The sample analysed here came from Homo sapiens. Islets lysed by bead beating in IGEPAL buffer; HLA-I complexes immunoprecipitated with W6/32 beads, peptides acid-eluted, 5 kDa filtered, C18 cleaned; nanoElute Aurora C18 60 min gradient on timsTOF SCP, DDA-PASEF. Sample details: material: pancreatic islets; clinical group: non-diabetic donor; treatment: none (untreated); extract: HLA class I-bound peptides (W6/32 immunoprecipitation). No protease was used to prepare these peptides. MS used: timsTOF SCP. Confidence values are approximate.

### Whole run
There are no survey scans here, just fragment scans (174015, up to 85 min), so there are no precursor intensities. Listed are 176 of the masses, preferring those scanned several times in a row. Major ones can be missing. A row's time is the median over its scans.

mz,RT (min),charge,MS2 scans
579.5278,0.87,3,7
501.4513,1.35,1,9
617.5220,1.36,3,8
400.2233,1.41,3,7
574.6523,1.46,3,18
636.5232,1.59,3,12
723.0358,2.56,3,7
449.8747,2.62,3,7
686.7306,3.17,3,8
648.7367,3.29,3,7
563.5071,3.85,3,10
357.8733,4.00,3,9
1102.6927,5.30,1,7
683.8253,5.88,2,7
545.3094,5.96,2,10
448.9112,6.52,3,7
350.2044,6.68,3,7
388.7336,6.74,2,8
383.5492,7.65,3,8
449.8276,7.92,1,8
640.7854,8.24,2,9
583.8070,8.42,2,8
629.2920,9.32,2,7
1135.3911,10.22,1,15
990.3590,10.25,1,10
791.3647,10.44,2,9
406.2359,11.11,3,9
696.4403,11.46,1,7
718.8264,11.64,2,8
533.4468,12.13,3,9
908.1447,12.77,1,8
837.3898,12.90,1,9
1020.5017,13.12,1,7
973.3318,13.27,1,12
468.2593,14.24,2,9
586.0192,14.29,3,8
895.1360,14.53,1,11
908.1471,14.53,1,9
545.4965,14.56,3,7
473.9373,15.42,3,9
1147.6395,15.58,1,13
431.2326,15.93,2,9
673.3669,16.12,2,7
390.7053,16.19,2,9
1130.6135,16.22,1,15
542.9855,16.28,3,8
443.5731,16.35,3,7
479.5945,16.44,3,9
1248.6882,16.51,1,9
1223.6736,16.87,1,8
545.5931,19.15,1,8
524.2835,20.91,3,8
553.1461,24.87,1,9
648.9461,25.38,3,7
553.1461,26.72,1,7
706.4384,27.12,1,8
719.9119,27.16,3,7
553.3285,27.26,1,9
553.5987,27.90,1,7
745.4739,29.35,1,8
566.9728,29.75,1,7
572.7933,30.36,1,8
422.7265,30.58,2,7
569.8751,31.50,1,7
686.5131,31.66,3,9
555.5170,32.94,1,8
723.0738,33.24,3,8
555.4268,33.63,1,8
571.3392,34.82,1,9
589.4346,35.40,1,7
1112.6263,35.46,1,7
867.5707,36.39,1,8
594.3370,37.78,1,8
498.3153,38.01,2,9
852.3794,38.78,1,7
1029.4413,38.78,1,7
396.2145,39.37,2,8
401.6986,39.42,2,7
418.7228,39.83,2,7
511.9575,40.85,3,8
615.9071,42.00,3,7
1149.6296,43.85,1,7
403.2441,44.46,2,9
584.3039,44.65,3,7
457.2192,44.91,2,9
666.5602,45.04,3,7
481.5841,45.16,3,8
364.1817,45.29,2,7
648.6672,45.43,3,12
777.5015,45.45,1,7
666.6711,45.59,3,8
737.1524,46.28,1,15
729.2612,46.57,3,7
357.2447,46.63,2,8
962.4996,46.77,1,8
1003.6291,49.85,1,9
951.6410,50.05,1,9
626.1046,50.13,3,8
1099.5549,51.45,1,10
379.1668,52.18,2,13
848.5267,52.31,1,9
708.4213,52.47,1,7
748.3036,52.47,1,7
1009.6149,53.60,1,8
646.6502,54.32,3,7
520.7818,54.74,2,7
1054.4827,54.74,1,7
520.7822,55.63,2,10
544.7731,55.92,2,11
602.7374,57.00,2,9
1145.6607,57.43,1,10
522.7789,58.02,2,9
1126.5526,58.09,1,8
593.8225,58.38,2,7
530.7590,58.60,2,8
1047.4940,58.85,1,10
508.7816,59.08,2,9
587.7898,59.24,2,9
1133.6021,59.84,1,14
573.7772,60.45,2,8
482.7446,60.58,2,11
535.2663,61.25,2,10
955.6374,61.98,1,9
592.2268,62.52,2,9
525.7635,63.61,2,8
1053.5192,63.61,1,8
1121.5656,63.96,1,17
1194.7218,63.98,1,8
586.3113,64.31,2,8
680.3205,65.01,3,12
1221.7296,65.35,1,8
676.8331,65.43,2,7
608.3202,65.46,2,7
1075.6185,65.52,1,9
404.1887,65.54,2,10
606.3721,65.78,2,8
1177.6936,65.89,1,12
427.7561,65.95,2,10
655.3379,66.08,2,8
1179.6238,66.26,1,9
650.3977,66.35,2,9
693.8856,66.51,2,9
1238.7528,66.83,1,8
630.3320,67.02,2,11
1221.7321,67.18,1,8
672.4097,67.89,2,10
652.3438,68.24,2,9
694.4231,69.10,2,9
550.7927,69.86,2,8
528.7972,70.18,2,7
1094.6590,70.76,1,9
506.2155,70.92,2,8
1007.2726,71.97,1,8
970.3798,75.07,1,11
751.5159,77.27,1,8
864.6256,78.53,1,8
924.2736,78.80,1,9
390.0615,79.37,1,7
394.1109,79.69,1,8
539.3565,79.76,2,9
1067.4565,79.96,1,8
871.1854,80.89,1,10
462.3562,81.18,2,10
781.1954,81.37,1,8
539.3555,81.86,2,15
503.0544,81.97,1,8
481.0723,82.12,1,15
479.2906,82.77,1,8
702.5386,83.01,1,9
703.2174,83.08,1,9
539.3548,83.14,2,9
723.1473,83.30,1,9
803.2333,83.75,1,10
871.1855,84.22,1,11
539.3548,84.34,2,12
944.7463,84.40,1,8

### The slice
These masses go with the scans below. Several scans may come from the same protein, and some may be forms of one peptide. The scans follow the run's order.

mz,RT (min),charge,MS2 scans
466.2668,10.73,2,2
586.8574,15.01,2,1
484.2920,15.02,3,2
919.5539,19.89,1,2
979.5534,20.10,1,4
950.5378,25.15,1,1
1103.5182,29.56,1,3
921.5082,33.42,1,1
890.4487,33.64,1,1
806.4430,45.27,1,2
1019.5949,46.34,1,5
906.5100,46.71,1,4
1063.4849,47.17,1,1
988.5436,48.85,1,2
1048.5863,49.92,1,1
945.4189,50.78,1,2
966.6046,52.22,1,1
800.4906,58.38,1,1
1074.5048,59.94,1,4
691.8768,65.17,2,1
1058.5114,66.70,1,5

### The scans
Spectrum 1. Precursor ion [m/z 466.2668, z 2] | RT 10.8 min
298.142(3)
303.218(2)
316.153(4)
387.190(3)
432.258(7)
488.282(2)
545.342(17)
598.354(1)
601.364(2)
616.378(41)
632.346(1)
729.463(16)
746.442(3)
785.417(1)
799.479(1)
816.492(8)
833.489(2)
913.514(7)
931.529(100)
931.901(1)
Peaks accounted for:
mz,ion
303.218,y2
432.258,y3
545.342,y4
616.378,y5
729.463,y6
816.492,y7
316.153,b3
387.190,b4
785.417,b7
799.479,y7-NH3
298.142,b3-H2O
931.529,prec
Possible identities: {"DSLAIERK": 0.99}
Source protein: Signal peptidase complex subunit 2 (SPCS2, Q15005)

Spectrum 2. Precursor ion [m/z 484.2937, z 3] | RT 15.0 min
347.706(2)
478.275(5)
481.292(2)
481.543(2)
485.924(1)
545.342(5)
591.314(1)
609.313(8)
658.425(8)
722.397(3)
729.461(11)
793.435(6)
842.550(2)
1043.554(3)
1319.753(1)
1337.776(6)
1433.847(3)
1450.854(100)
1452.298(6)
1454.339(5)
Peaks accounted for:
mz,ion
545.342,y4
658.425,y5
729.461,y6
842.550,y7
609.313,b5
722.397,b6
793.435,b7
1319.753,b11
1450.854,prec
Possible identities: {"RLHDSLAIERKI": 0.99}
Source protein: Signal peptidase complex subunit 2 (SPCS2, Q15005)

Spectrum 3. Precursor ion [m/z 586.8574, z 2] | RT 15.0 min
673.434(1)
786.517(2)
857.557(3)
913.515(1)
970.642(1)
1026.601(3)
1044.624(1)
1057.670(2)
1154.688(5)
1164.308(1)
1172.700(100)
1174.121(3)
Relative to scan 1, the neutral mass is about 241.18 Da heavier. Shifted by that mass: scan 1's b7 to 1026.601 (b9 here), y3 to 673.434 (y5 here), y4 to 786.517 (y6 here), y5 to 857.557 (y7 here), y6 to 970.642 (y8 here).
Peaks accounted for:
mz,ion
673.434,y5
786.517,y6
857.557,y7
970.642,y8
1057.670,y9
913.515,b8
1026.601,b9
1172.700,prec
Possible identities: {"DSLAIERKIK": 0.90}
Source protein: Signal peptidase complex subunit 2 (SPCS2, Q15005)

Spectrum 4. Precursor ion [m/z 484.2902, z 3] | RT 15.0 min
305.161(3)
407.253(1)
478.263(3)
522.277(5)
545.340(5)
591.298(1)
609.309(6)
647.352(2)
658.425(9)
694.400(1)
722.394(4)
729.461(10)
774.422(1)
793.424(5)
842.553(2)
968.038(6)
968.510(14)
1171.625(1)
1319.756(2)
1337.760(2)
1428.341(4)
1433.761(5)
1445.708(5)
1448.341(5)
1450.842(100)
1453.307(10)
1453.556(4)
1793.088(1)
Same precursor as scan 2 and at about the same time. The peaks in common include scan 2's b5, b6, b7, b11, y4, y5, y6 and y7.
Peaks accounted for:
mz,ion
545.340,y4
658.425,y5
729.461,y6
842.553,y7
407.253,b3
522.277,b4
609.309,b5
305.161,b5²⁺
722.394,b6
793.424,b7
1319.756,b11
591.298,b5-H2O
694.400,a6
1450.842,prec
Possible identities: {"RLHDSLAIERKI": 0.99}
Source protein: Signal peptidase complex subunit 2 (SPCS2, Q15005)

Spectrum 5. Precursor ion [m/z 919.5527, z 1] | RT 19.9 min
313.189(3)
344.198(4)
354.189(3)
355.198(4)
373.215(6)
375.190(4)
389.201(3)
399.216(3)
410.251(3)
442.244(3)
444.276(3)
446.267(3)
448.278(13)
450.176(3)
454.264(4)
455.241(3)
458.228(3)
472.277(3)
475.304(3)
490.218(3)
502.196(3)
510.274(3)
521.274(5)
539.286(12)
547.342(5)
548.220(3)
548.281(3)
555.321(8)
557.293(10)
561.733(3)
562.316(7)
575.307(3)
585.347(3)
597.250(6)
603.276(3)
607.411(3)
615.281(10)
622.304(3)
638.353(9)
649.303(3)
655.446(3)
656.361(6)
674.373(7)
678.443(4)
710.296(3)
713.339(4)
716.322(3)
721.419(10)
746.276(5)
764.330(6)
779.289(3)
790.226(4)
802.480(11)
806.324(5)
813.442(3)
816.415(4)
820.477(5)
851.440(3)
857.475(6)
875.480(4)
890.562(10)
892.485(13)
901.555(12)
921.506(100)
Peaks accounted for:
mz,ion
448.278,y4
547.342,y5
721.419,y7
820.477,y8
373.215,b4
472.277,b5
674.373,b7
802.480,b8
355.198,b4-H2O
454.264,b5-H2O
555.321,b6-H2O
656.361,b7-H2O
444.276,a5
901.555,prec-H2O
375.190,int. SSVT
389.201,int. SVTT
Possible identities: {"VVSSVTTKV": 0.99}
Source protein: P2X purinoceptor 4 (P2RX4, Q99571)

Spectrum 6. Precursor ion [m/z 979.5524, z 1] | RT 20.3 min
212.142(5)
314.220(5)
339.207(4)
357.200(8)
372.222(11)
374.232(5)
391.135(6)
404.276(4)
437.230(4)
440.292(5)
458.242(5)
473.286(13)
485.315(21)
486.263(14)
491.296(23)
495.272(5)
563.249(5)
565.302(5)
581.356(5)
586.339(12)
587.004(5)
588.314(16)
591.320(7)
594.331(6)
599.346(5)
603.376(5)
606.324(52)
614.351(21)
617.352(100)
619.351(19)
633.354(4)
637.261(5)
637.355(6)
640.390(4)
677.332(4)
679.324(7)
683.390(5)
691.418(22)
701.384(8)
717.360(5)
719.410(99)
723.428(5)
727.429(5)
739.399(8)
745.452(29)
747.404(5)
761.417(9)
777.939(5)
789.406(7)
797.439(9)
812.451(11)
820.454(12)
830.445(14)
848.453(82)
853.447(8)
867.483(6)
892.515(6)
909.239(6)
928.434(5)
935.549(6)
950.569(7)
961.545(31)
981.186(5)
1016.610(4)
Peaks accounted for:
mz,ion
374.232,y3
617.352,y5
745.452,y6
892.515,y7
491.296,b4
606.324,b5
719.410,b6
848.453,b7
599.346,y5-H2O
727.429,y6-H2O
473.286,b4-H2O
588.314,b5-H2O
830.445,b7-H2O
691.418,a6
820.454,a7
961.545,prec-H2O
372.222,int. KKD
485.315,int. KKDL
486.263,int. KDLE
Possible identities: {"SFKKDLEI": 0.98}
Source protein: Keratin, type I cytoskeletal 23 (KRT23, Q9C075) (or a close relative), a common contaminant

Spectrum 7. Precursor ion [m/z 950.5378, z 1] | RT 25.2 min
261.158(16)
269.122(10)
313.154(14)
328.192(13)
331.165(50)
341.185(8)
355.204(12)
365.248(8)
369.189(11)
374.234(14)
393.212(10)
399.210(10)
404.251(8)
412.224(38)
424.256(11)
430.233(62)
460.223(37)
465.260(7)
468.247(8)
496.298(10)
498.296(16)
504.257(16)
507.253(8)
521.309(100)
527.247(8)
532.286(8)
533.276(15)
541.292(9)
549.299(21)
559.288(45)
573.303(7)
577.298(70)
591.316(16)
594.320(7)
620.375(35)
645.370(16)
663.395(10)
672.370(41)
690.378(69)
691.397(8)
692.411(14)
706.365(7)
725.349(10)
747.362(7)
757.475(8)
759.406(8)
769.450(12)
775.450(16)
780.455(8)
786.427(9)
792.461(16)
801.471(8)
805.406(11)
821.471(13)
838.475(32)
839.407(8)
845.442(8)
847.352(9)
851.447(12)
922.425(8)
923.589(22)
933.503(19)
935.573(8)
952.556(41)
Peaks accounted for:
mz,ion
261.158,y2
374.234,y3
521.309,y4
620.375,y5
691.397,y6
792.461,y7
331.165,b4
430.233,b5
577.298,b6
690.378,b7
775.450,y7-NH3
313.154,b4-H2O
412.224,b5-H2O
559.288,b6-H2O
672.370,b7-H2O
786.427,b8-H2O
549.299,a6
933.503,prec-NH3
Possible identities: {"GTTAVFINK": 0.99}
Source protein: Histone-lysine N-methyltransferase ASH1L (ASH1L, Q9NR48)

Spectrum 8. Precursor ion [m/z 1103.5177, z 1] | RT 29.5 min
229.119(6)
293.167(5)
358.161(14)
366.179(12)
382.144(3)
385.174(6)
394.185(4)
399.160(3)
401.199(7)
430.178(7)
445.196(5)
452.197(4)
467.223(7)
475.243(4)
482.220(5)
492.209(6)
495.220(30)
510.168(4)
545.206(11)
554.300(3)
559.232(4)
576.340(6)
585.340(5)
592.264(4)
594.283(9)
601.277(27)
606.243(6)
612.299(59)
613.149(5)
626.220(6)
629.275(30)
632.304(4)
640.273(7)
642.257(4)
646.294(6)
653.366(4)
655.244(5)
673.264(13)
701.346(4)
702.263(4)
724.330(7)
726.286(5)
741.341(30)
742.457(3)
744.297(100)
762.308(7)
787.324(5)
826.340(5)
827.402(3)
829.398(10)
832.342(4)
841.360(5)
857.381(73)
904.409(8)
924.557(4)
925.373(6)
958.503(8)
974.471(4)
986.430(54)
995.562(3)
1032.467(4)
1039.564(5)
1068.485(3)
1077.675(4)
Peaks accounted for:
mz,ion
475.243,y4
612.299,y5
741.341,y6
904.409,y7
1032.467,y8
492.209,b4
629.275,b5
744.297,b6
857.381,b7
986.430,b8
229.119,y2-H2O
594.283,y5-H2O
726.286,b6-H2O
601.277,a5
829.398,a7
358.161,int. DLE
366.179,int. HDL
430.178,int. YEH
495.220,int. EHDL
545.206,int. YEHD
Possible identities: {"AQYEHDLEV": 0.99}
Source protein: GTP-binding nuclear protein Ran (RAN, P62826)

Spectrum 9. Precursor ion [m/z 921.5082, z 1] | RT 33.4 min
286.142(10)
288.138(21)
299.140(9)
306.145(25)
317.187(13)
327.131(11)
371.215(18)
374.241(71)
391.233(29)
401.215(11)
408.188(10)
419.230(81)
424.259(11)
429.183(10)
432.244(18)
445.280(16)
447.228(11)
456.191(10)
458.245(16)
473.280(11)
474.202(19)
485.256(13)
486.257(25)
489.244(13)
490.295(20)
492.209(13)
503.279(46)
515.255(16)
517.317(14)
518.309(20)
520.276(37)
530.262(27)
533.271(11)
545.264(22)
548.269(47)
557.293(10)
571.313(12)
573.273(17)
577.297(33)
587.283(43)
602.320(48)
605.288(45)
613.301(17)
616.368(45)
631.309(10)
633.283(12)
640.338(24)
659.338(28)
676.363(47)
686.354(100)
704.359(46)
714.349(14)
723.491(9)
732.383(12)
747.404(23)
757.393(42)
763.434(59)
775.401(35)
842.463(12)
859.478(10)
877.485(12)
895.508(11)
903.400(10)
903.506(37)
Peaks accounted for:
mz,ion
374.241,y4
503.279,y5
616.368,y6
763.434,y7
306.145,b3
419.230,b4
548.269,b5
605.288,b6
704.359,b7
775.401,b8
486.257,y5-NH3
401.215,b4-H2O
530.262,b5-H2O
587.283,b6-H2O
686.354,b7-H2O
757.393,b8-H2O
391.233,a4
520.276,a5
577.297,a6
676.363,a7
747.404,a8
903.506,prec-H2O
286.142,int. EGV
447.228,int. FLEG
Possible identities: {"GTFLEGVAK": 0.99}
Source protein: NADH dehydrogenase [ubiquinone] 1 alpha subcomplex subunit 11 (NDUFA11, Q86Y39)

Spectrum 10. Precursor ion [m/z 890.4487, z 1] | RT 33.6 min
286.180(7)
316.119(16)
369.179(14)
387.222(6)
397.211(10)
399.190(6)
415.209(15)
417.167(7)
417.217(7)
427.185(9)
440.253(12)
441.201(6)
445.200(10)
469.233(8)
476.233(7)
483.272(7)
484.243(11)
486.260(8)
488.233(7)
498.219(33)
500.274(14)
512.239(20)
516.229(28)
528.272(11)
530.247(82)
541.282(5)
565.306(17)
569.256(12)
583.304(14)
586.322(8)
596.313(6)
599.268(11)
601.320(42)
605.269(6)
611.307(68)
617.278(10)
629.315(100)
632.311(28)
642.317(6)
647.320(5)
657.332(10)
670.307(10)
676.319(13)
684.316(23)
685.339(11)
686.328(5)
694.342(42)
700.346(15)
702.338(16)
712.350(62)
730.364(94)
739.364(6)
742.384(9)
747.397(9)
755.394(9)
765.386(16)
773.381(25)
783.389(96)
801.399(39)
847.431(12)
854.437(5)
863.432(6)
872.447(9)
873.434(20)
Peaks accounted for:
mz,ion
476.233,y5
605.269,y6
676.319,y7
286.180,b3
415.209,b4
530.247,b5
629.315,b6
730.364,b7
801.399,b8
397.211,b4-H2O
512.239,b5-H2O
611.307,b6-H2O
712.350,b7-H2O
783.389,b8-H2O
387.222,a4
601.320,a6
872.447,prec-H2O
873.434,prec-NH3
316.119,int. AED
445.200,int. EDVT
Possible identities: {"TLAEDVTAA": 0.99}
Source protein: Microtubule-associated protein 2 (MAP2, P11137)

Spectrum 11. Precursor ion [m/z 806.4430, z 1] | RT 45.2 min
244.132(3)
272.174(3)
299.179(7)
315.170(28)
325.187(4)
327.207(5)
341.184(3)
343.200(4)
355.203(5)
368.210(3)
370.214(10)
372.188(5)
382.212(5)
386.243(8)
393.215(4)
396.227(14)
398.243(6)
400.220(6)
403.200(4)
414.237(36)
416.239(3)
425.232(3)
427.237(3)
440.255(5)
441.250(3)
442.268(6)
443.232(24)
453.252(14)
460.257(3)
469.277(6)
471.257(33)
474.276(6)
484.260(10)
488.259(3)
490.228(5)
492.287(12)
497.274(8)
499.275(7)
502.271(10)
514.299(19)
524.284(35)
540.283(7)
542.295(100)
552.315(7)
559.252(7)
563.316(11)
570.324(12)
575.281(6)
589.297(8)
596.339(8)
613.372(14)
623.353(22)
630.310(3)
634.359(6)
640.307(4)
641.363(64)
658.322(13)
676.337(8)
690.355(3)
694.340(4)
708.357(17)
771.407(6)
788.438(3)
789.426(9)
Peaks accounted for:
mz,ion
393.215,y4
492.287,y5
563.316,y6
634.359,y7
244.132,b3
315.170,b4
414.237,b5
471.257,b6
542.295,b7
641.363,b8
396.227,b5-H2O
453.252,b6-H2O
524.284,b7-H2O
623.353,b8-H2O
386.243,a5
514.299,a7
613.372,a8
788.438,prec-H2O
789.426,prec-NH3
327.207,int. VGAV
Possible identities: {"TAAAVGAVF": 0.98}
Source protein: NADH dehydrogenase [ubiquinone] 1 alpha subcomplex subunit 11 (NDUFA11, Q86Y39)

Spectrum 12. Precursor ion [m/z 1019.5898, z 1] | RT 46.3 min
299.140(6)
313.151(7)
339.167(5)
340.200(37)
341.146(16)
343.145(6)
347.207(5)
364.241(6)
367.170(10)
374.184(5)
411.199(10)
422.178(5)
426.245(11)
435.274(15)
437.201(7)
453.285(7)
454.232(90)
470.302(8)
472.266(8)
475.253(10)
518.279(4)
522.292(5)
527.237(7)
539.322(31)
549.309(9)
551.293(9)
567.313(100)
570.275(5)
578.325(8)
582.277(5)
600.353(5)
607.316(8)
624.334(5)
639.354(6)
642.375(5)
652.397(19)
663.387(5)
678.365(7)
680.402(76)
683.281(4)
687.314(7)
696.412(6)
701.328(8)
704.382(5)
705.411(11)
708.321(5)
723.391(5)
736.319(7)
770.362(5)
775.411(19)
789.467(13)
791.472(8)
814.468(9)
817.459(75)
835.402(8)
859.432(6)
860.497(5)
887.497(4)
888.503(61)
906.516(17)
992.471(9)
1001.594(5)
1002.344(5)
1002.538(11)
Peaks accounted for:
mz,ion
340.200,y3
453.285,y4
906.516,y8
454.232,b4
567.313,b5
680.402,b6
817.459,b7
888.503,b8
435.274,y4-H2O
437.201,b4-NH3
549.309,b5-H2O
539.322,a5
789.467,a7
860.497,a8
1001.594,prec-H2O
341.146,int. PNE
364.241,int. IIH
704.382,int. PNEIIH
Possible identities: {"IPNEIIHAL": 0.99}
Source protein: Heterogeneous nuclear ribonucleoprotein M (HNRNPM, P52272)

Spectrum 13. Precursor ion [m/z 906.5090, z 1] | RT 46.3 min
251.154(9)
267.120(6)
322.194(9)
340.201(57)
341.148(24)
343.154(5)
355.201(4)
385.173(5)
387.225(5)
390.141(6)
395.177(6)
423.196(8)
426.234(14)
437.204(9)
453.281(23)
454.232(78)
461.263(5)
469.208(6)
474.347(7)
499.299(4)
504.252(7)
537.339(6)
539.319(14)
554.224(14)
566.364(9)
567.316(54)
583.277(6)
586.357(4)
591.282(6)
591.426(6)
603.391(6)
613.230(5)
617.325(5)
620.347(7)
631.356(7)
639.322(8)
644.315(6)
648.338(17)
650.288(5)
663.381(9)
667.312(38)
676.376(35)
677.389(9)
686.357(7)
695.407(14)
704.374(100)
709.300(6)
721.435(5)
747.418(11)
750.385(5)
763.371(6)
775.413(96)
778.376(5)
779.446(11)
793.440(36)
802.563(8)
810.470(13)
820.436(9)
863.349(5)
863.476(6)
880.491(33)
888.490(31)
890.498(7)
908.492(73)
Relative to scan 12, this peptide measures about 113.08 Da lighter. Recurring here: that scan's y3 and y4. Moved by the same mass: that scan's b4 to 341.148 (b3 here), b5 to 454.232 (b4 here), b6 to 567.316 (b5 here), b7 to 704.374 (b6 here), b8 to 775.413 (b7 here).
Peaks accounted for:
mz,ion
340.201,y3
453.281,y4
566.364,y5
695.407,y6
341.148,b3
454.232,b4
567.316,b5
704.374,b6
775.413,b7
322.194,y3-H2O
677.389,y6-H2O
437.204,b4-NH3
686.357,b6-H2O
426.234,a4
539.319,a5
676.376,a6
747.418,a7
888.490,prec-H2O
251.154,int. IH
Possible identities: {"PNEIIHAL": 0.95}
Source protein: Heterogeneous nuclear ribonucleoprotein M (HNRNPM, P52272)

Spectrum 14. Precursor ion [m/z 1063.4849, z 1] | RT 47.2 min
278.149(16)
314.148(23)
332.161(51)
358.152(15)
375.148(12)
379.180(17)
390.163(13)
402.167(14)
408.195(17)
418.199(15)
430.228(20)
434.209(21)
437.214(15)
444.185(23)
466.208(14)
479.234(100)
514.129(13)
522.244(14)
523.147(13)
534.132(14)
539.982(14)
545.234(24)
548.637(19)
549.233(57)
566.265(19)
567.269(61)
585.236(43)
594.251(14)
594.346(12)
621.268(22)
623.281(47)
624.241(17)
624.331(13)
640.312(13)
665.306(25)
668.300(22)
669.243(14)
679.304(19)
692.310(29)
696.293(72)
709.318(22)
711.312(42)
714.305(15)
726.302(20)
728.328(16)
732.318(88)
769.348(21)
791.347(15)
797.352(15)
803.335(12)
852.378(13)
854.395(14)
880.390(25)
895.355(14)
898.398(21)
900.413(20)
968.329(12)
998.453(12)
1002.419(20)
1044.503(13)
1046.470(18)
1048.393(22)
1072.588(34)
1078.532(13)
Peaks accounted for:
mz,ion
585.236,y6
732.318,y7
895.355,y8
332.161,b3
479.234,b4
566.265,b5
623.281,b6
797.352,b8
898.398,b9
714.305,y7-H2O
692.310,b7-H2O
880.390,b9-H2O
769.348,a8
1046.470,prec-NH3
408.195,int. PYF
Possible identities: {"APYFSGSSTF": 0.99}
Source protein: Kinesin-like protein KIF21A (KIF21A, Q7Z4S6)

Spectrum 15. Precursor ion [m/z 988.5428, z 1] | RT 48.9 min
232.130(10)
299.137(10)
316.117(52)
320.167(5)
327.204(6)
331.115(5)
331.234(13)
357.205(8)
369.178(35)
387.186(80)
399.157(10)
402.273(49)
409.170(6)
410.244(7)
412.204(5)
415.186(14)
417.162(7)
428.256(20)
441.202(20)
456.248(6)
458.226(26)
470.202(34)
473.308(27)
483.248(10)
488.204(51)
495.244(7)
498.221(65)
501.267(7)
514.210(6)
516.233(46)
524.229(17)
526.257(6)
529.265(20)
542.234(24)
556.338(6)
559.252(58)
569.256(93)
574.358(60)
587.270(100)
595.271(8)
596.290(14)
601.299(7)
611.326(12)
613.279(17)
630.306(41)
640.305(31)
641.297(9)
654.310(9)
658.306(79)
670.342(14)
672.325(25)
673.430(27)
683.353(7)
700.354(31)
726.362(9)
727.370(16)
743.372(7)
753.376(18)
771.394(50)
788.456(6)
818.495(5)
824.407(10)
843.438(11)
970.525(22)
Peaks accounted for:
mz,ion
331.234,y3
402.273,y4
473.308,y5
574.358,y6
673.430,y7
788.456,y8
316.117,b3
415.186,b4
516.233,b5
587.270,b6
658.306,b7
771.394,b8
498.221,b5-H2O
569.256,b6-H2O
640.305,b7-H2O
753.376,b8-H2O
824.407,b9-H2O
387.186,a4
630.306,a7
970.525,prec-H2O
327.204,int. AALA
Possible identities: {"AEDVTAALAK": 0.99}
Source protein: Microtubule-associated protein 2 (MAP2, P11137)

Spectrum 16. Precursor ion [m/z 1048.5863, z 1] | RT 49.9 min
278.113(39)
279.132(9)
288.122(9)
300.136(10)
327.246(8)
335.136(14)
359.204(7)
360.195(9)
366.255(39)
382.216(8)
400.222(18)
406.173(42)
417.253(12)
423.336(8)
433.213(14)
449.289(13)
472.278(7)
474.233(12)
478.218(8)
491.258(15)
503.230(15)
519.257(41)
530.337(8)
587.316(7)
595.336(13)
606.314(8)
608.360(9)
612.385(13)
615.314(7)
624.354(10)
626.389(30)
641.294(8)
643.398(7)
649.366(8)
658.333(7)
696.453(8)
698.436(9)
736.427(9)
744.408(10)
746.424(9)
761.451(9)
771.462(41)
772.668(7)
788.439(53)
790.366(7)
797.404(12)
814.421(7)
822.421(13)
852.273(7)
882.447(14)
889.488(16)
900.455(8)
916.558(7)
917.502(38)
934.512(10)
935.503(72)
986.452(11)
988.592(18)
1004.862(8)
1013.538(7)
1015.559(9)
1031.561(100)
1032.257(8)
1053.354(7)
Peaks accounted for:
mz,ion
417.253,y3
530.337,y4
643.398,y5
771.462,y7
934.512,y8
278.113,b2
335.136,b3
406.173,b4
519.257,b5
788.439,b7
917.502,b8
626.389,y5-NH3
696.453,y6-H2O
916.558,y8-H2O
615.314,b6-NH3
900.455,b8-NH3
491.258,a5
889.488,a8
1031.561,prec-NH3
Possible identities: {"NYGALLREL": 0.98}
Source protein: Receptor activity-modifying protein 1 (RAMP1, O60894)

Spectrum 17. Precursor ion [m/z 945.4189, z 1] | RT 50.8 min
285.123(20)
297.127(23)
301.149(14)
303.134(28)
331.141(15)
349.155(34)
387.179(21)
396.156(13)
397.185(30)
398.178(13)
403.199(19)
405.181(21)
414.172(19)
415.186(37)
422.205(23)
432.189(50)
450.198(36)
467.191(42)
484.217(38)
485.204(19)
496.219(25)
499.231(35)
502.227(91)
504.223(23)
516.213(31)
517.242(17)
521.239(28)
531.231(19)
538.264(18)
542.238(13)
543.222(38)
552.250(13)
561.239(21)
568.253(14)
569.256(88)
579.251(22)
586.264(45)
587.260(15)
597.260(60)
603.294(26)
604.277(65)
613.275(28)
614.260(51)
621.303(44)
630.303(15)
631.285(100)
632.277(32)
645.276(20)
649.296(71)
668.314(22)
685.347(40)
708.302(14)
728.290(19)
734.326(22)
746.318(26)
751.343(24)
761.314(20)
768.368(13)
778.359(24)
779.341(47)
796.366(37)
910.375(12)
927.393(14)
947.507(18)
Peaks accounted for:
mz,ion
297.127,y2
531.231,y4
645.276,y5
746.318,y6
301.149,b3
502.227,b5
649.296,b6
796.366,b7
397.185,b4-H2O
484.217,b5-H2O
485.204,b5-NH3
631.285,b6-H2O
632.277,b6-NH3
778.359,b7-H2O
779.341,b7-NH3
621.303,a6
768.368,a7
927.393,prec-H2O
285.123,int. TNS-H2O
303.134,int. TNS
331.141,int. NSF-H2O
349.155,int. NSF
450.198,int. TNSF
496.219,int. NSFF
Possible identities: {"AQTNSFFM": 0.99}
Source protein: Lithostathine-1-beta (REG1B, P48304)

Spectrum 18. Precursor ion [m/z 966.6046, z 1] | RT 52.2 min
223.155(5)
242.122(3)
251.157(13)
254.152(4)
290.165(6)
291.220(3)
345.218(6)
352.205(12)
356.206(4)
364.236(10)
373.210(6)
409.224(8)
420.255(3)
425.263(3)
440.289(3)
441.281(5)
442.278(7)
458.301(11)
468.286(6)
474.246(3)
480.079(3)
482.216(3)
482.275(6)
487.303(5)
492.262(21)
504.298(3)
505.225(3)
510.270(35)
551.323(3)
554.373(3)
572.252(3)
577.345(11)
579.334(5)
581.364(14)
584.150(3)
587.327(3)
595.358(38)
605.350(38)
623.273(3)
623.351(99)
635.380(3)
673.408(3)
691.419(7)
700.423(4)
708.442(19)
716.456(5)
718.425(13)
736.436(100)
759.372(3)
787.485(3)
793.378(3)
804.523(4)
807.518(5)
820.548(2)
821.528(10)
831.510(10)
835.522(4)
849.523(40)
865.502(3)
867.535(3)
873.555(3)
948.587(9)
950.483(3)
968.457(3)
Peaks accounted for:
mz,ion
716.456,y7
251.157,b2
352.205,b3
409.224,b4
510.270,b5
623.351,b6
736.436,b7
849.523,b8
492.262,b5-H2O
605.350,b6-H2O
718.425,b7-H2O
831.510,b8-H2O
223.155,a2
482.275,a5
595.358,a6
708.442,a7
821.528,a8
948.587,prec-H2O
373.210,int. LTGT
Possible identities: {"HLTGTLILV": 0.99}
Source protein: SH3 domain-binding protein 4 (SH3BP4, Q9P0V3)

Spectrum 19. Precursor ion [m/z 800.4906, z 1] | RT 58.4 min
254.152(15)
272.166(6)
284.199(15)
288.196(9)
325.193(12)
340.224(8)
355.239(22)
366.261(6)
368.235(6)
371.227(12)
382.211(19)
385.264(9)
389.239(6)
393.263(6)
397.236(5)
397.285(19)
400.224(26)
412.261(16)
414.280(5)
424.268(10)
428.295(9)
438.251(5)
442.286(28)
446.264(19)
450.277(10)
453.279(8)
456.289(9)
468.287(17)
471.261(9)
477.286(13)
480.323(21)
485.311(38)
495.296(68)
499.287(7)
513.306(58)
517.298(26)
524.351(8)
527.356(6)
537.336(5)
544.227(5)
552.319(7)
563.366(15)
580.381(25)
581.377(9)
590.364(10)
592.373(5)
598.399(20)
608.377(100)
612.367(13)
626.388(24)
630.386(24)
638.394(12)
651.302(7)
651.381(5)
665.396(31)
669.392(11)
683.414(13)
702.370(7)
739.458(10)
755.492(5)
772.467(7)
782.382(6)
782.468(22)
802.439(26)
Peaks accounted for:
mz,ion
288.196,y3
389.239,y4
446.264,y5
517.298,y6
630.386,y7
284.199,b3
355.239,b4
412.261,b5
513.306,b6
626.388,b7
683.414,b8
371.227,y4-H2O
499.287,y6-H2O
612.367,y7-H2O
495.296,b6-H2O
608.377,b7-H2O
665.396,b8-H2O
485.311,a6
598.399,a7
782.468,prec-H2O
254.152,int. GTL-H2O
272.166,int. GTL
Possible identities: {"GLLAGTLGV": 0.98}
Source protein: 2-(3-amino-3-carboxypropyl)histidine synthase subunit 2 (DPH2, Q9BQC3)

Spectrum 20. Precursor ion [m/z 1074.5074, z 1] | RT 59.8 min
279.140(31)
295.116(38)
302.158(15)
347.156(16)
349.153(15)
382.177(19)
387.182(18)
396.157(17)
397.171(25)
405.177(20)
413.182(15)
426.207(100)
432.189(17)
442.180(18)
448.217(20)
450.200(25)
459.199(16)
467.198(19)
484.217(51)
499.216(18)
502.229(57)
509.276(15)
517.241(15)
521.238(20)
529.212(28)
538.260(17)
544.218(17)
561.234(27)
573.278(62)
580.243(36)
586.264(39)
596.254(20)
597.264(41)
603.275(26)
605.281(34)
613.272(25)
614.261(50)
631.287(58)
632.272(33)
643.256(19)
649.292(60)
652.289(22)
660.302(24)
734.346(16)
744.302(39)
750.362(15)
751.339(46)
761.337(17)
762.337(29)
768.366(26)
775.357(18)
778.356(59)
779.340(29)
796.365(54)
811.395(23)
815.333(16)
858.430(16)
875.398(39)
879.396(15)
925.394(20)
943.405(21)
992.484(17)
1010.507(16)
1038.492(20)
Against scan 17, the neutral mass is about 129.09 Da heavier. Shared peaks include that scan's b5, b6 and b7. Shifted by that mass: that scan's y2 to 426.207 (y3 here), y6 to 875.398 (y7 here).
Peaks accounted for:
mz,ion
279.140,y2
426.207,y3
573.278,y4
660.302,y5
875.398,y7
502.229,b5
649.292,b6
796.365,b7
943.405,b8
509.276,y4-CH4SO
811.395,y7-CH4SO
484.217,b5-H2O
631.287,b6-H2O
632.272,b6-NH3
778.356,b7-H2O
779.340,b7-NH3
879.396,b8-CH4SO
925.394,b8-H2O
768.366,a7
1010.507,prec-CH4SO
349.153,int. NSF
382.177,int. SFF
442.180,int. FFM(+15.99)
450.200,int. TNSF
529.212,int. SFFM(+15.99)
Possible identities: {"AQTNSFFM(+15.99)L": 0.99}
Source protein: Lithostathine-1-beta (REG1B, P48304)

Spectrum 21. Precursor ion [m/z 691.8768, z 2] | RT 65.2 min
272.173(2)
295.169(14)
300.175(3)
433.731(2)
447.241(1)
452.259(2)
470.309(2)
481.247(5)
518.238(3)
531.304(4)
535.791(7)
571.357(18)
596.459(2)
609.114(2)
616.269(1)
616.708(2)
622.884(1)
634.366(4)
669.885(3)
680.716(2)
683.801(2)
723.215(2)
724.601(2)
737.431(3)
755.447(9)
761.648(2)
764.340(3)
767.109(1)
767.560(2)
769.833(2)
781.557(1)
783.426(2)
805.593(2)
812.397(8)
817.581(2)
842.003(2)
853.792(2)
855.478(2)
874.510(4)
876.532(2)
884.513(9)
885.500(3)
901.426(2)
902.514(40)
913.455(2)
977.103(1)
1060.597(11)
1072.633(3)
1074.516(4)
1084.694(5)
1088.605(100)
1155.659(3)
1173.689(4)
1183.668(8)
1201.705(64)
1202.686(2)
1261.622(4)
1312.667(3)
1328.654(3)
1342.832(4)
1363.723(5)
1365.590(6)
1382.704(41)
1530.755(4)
Peaks accounted for:
mz,ion
295.169,y2
481.247,y3
812.397,y6
913.455,y7
470.309,b4
571.357,b5
755.447,b7
902.514,b8
1088.605,b9
1201.705,b10
737.431,b7-H2O
884.513,b8-H2O
885.500,b8-NH3
535.791,b9-H2O²⁺
1183.668,b10-H2O
874.510,a8
1060.597,a9
1173.689,a10
272.173,int. WL-CO
300.175,int. WL
447.241,int. FWL
518.238,int. PSFW
Possible identities: {"RLLSTPSFWLY": 0.99}
Source protein: Neogenin (NEO1, Q92859)

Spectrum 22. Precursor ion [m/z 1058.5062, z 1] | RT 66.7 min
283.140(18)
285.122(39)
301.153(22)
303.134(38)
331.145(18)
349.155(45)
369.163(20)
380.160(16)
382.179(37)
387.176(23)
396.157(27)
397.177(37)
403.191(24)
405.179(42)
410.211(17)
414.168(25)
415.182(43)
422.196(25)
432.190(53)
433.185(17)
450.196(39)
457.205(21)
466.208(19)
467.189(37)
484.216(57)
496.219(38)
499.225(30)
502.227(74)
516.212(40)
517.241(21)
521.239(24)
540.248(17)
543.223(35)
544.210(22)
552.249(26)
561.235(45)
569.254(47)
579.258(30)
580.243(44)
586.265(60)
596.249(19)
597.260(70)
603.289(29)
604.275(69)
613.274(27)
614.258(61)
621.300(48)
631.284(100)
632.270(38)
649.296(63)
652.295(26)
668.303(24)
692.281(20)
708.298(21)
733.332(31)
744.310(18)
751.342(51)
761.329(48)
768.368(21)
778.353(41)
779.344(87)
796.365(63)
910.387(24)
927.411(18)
Compared with scan 20, this peptide measures about 16.00 Da lighter. Recurring here: that scan's b5, b6 and b7. Moved by the same mass: that scan's b8 to 927.411, y3 to 410.211.
Peaks accounted for:
mz,ion
410.211,y3
301.153,b3
502.227,b5
649.296,b6
796.365,b7
927.411,b8
397.177,b4-H2O
484.216,b5-H2O
631.284,b6-H2O
632.270,b6-NH3
778.353,b7-H2O
779.344,b7-NH3
910.387,b8-NH3
621.300,a6
768.368,a7
285.122,int. TNS-H2O
303.134,int. TNS
331.145,int. NSF-H2O
349.155,int. NSF
382.179,int. SFF
450.196,int. TNSF
496.219,int. NSFF
Possible identities: {"AQTNSFFML": 0.99}
Source protein: Lithostathine-1-beta (REG1B, P48304)

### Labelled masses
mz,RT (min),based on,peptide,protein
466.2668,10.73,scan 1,DSLAIERK,SPCS2
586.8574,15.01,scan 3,DSLAIERKIK,SPCS2
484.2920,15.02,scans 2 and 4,RLHDSLAIERKI,SPCS2
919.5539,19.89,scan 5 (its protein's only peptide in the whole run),VVSSVTTKV,P2RX4 (rests on one peptide)
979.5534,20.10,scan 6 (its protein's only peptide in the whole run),SFKKDLEI,"KRT23 (or a close relative), a contaminant (rests on one peptide)"
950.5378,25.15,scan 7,GTTAVFINK,ASH1L
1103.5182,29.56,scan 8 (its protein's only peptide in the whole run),AQYEHDLEV,RAN (rests on one peptide)
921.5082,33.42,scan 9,GTFLEGVAK,NDUFA11
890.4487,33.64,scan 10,TLAEDVTAA,MAP2
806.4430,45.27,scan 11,TAAAVGAVF,NDUFA11
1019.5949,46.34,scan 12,IPNEIIHAL,HNRNPM
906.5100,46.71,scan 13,PNEIIHAL,HNRNPM
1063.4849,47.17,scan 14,APYFSGSSTF,KIF21A
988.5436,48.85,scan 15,AEDVTAALAK,MAP2
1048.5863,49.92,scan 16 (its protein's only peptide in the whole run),NYGALLREL,RAMP1 (rests on one peptide)
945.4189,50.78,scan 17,AQTNSFFM,REG1B
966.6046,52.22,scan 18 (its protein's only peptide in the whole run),HLTGTLILV,SH3BP4 (rests on one peptide)
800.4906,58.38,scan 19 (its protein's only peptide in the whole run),GLLAGTLGV,DPH2 (rests on one peptide)
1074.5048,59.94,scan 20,AQTNSFFM(+15.99)L,REG1B
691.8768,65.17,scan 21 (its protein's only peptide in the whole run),RLLSTPSFWLY,NEO1 (rests on one peptide)
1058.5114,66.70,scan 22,AQTNSFFML,REG1B

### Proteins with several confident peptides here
- Scans 1, 2, 3 and 4: 3 peptides of Signal peptidase complex subunit 2 (SPCS2, Q15005). These scans cover residues 214-226 of its 226 residues.
- Scans 9 and 11: 2 peptides of NADH dehydrogenase [ubiquinone] 1 alpha subcomplex subunit 11 (NDUFA11, Q86Y39). These scans cover residues 47-55 and 62-70 of its 141 residues.
- Scans 10 and 15: 2 peptides of Microtubule-associated protein 2 (MAP2, P11137). These scans cover residues 1813-1824 of its 1827 residues.
- Scans 12 and 13: 2 peptides of Heterogeneous nuclear ribonucleoprotein M (HNRNPM, P52272). These scans cover residues 189-197 of its 730 residues.
- Scans 17, 20 and 22: 2 peptides of Lithostathine-1-beta (REG1B, P48304). These scans cover residues 2-10 of its 166 residues.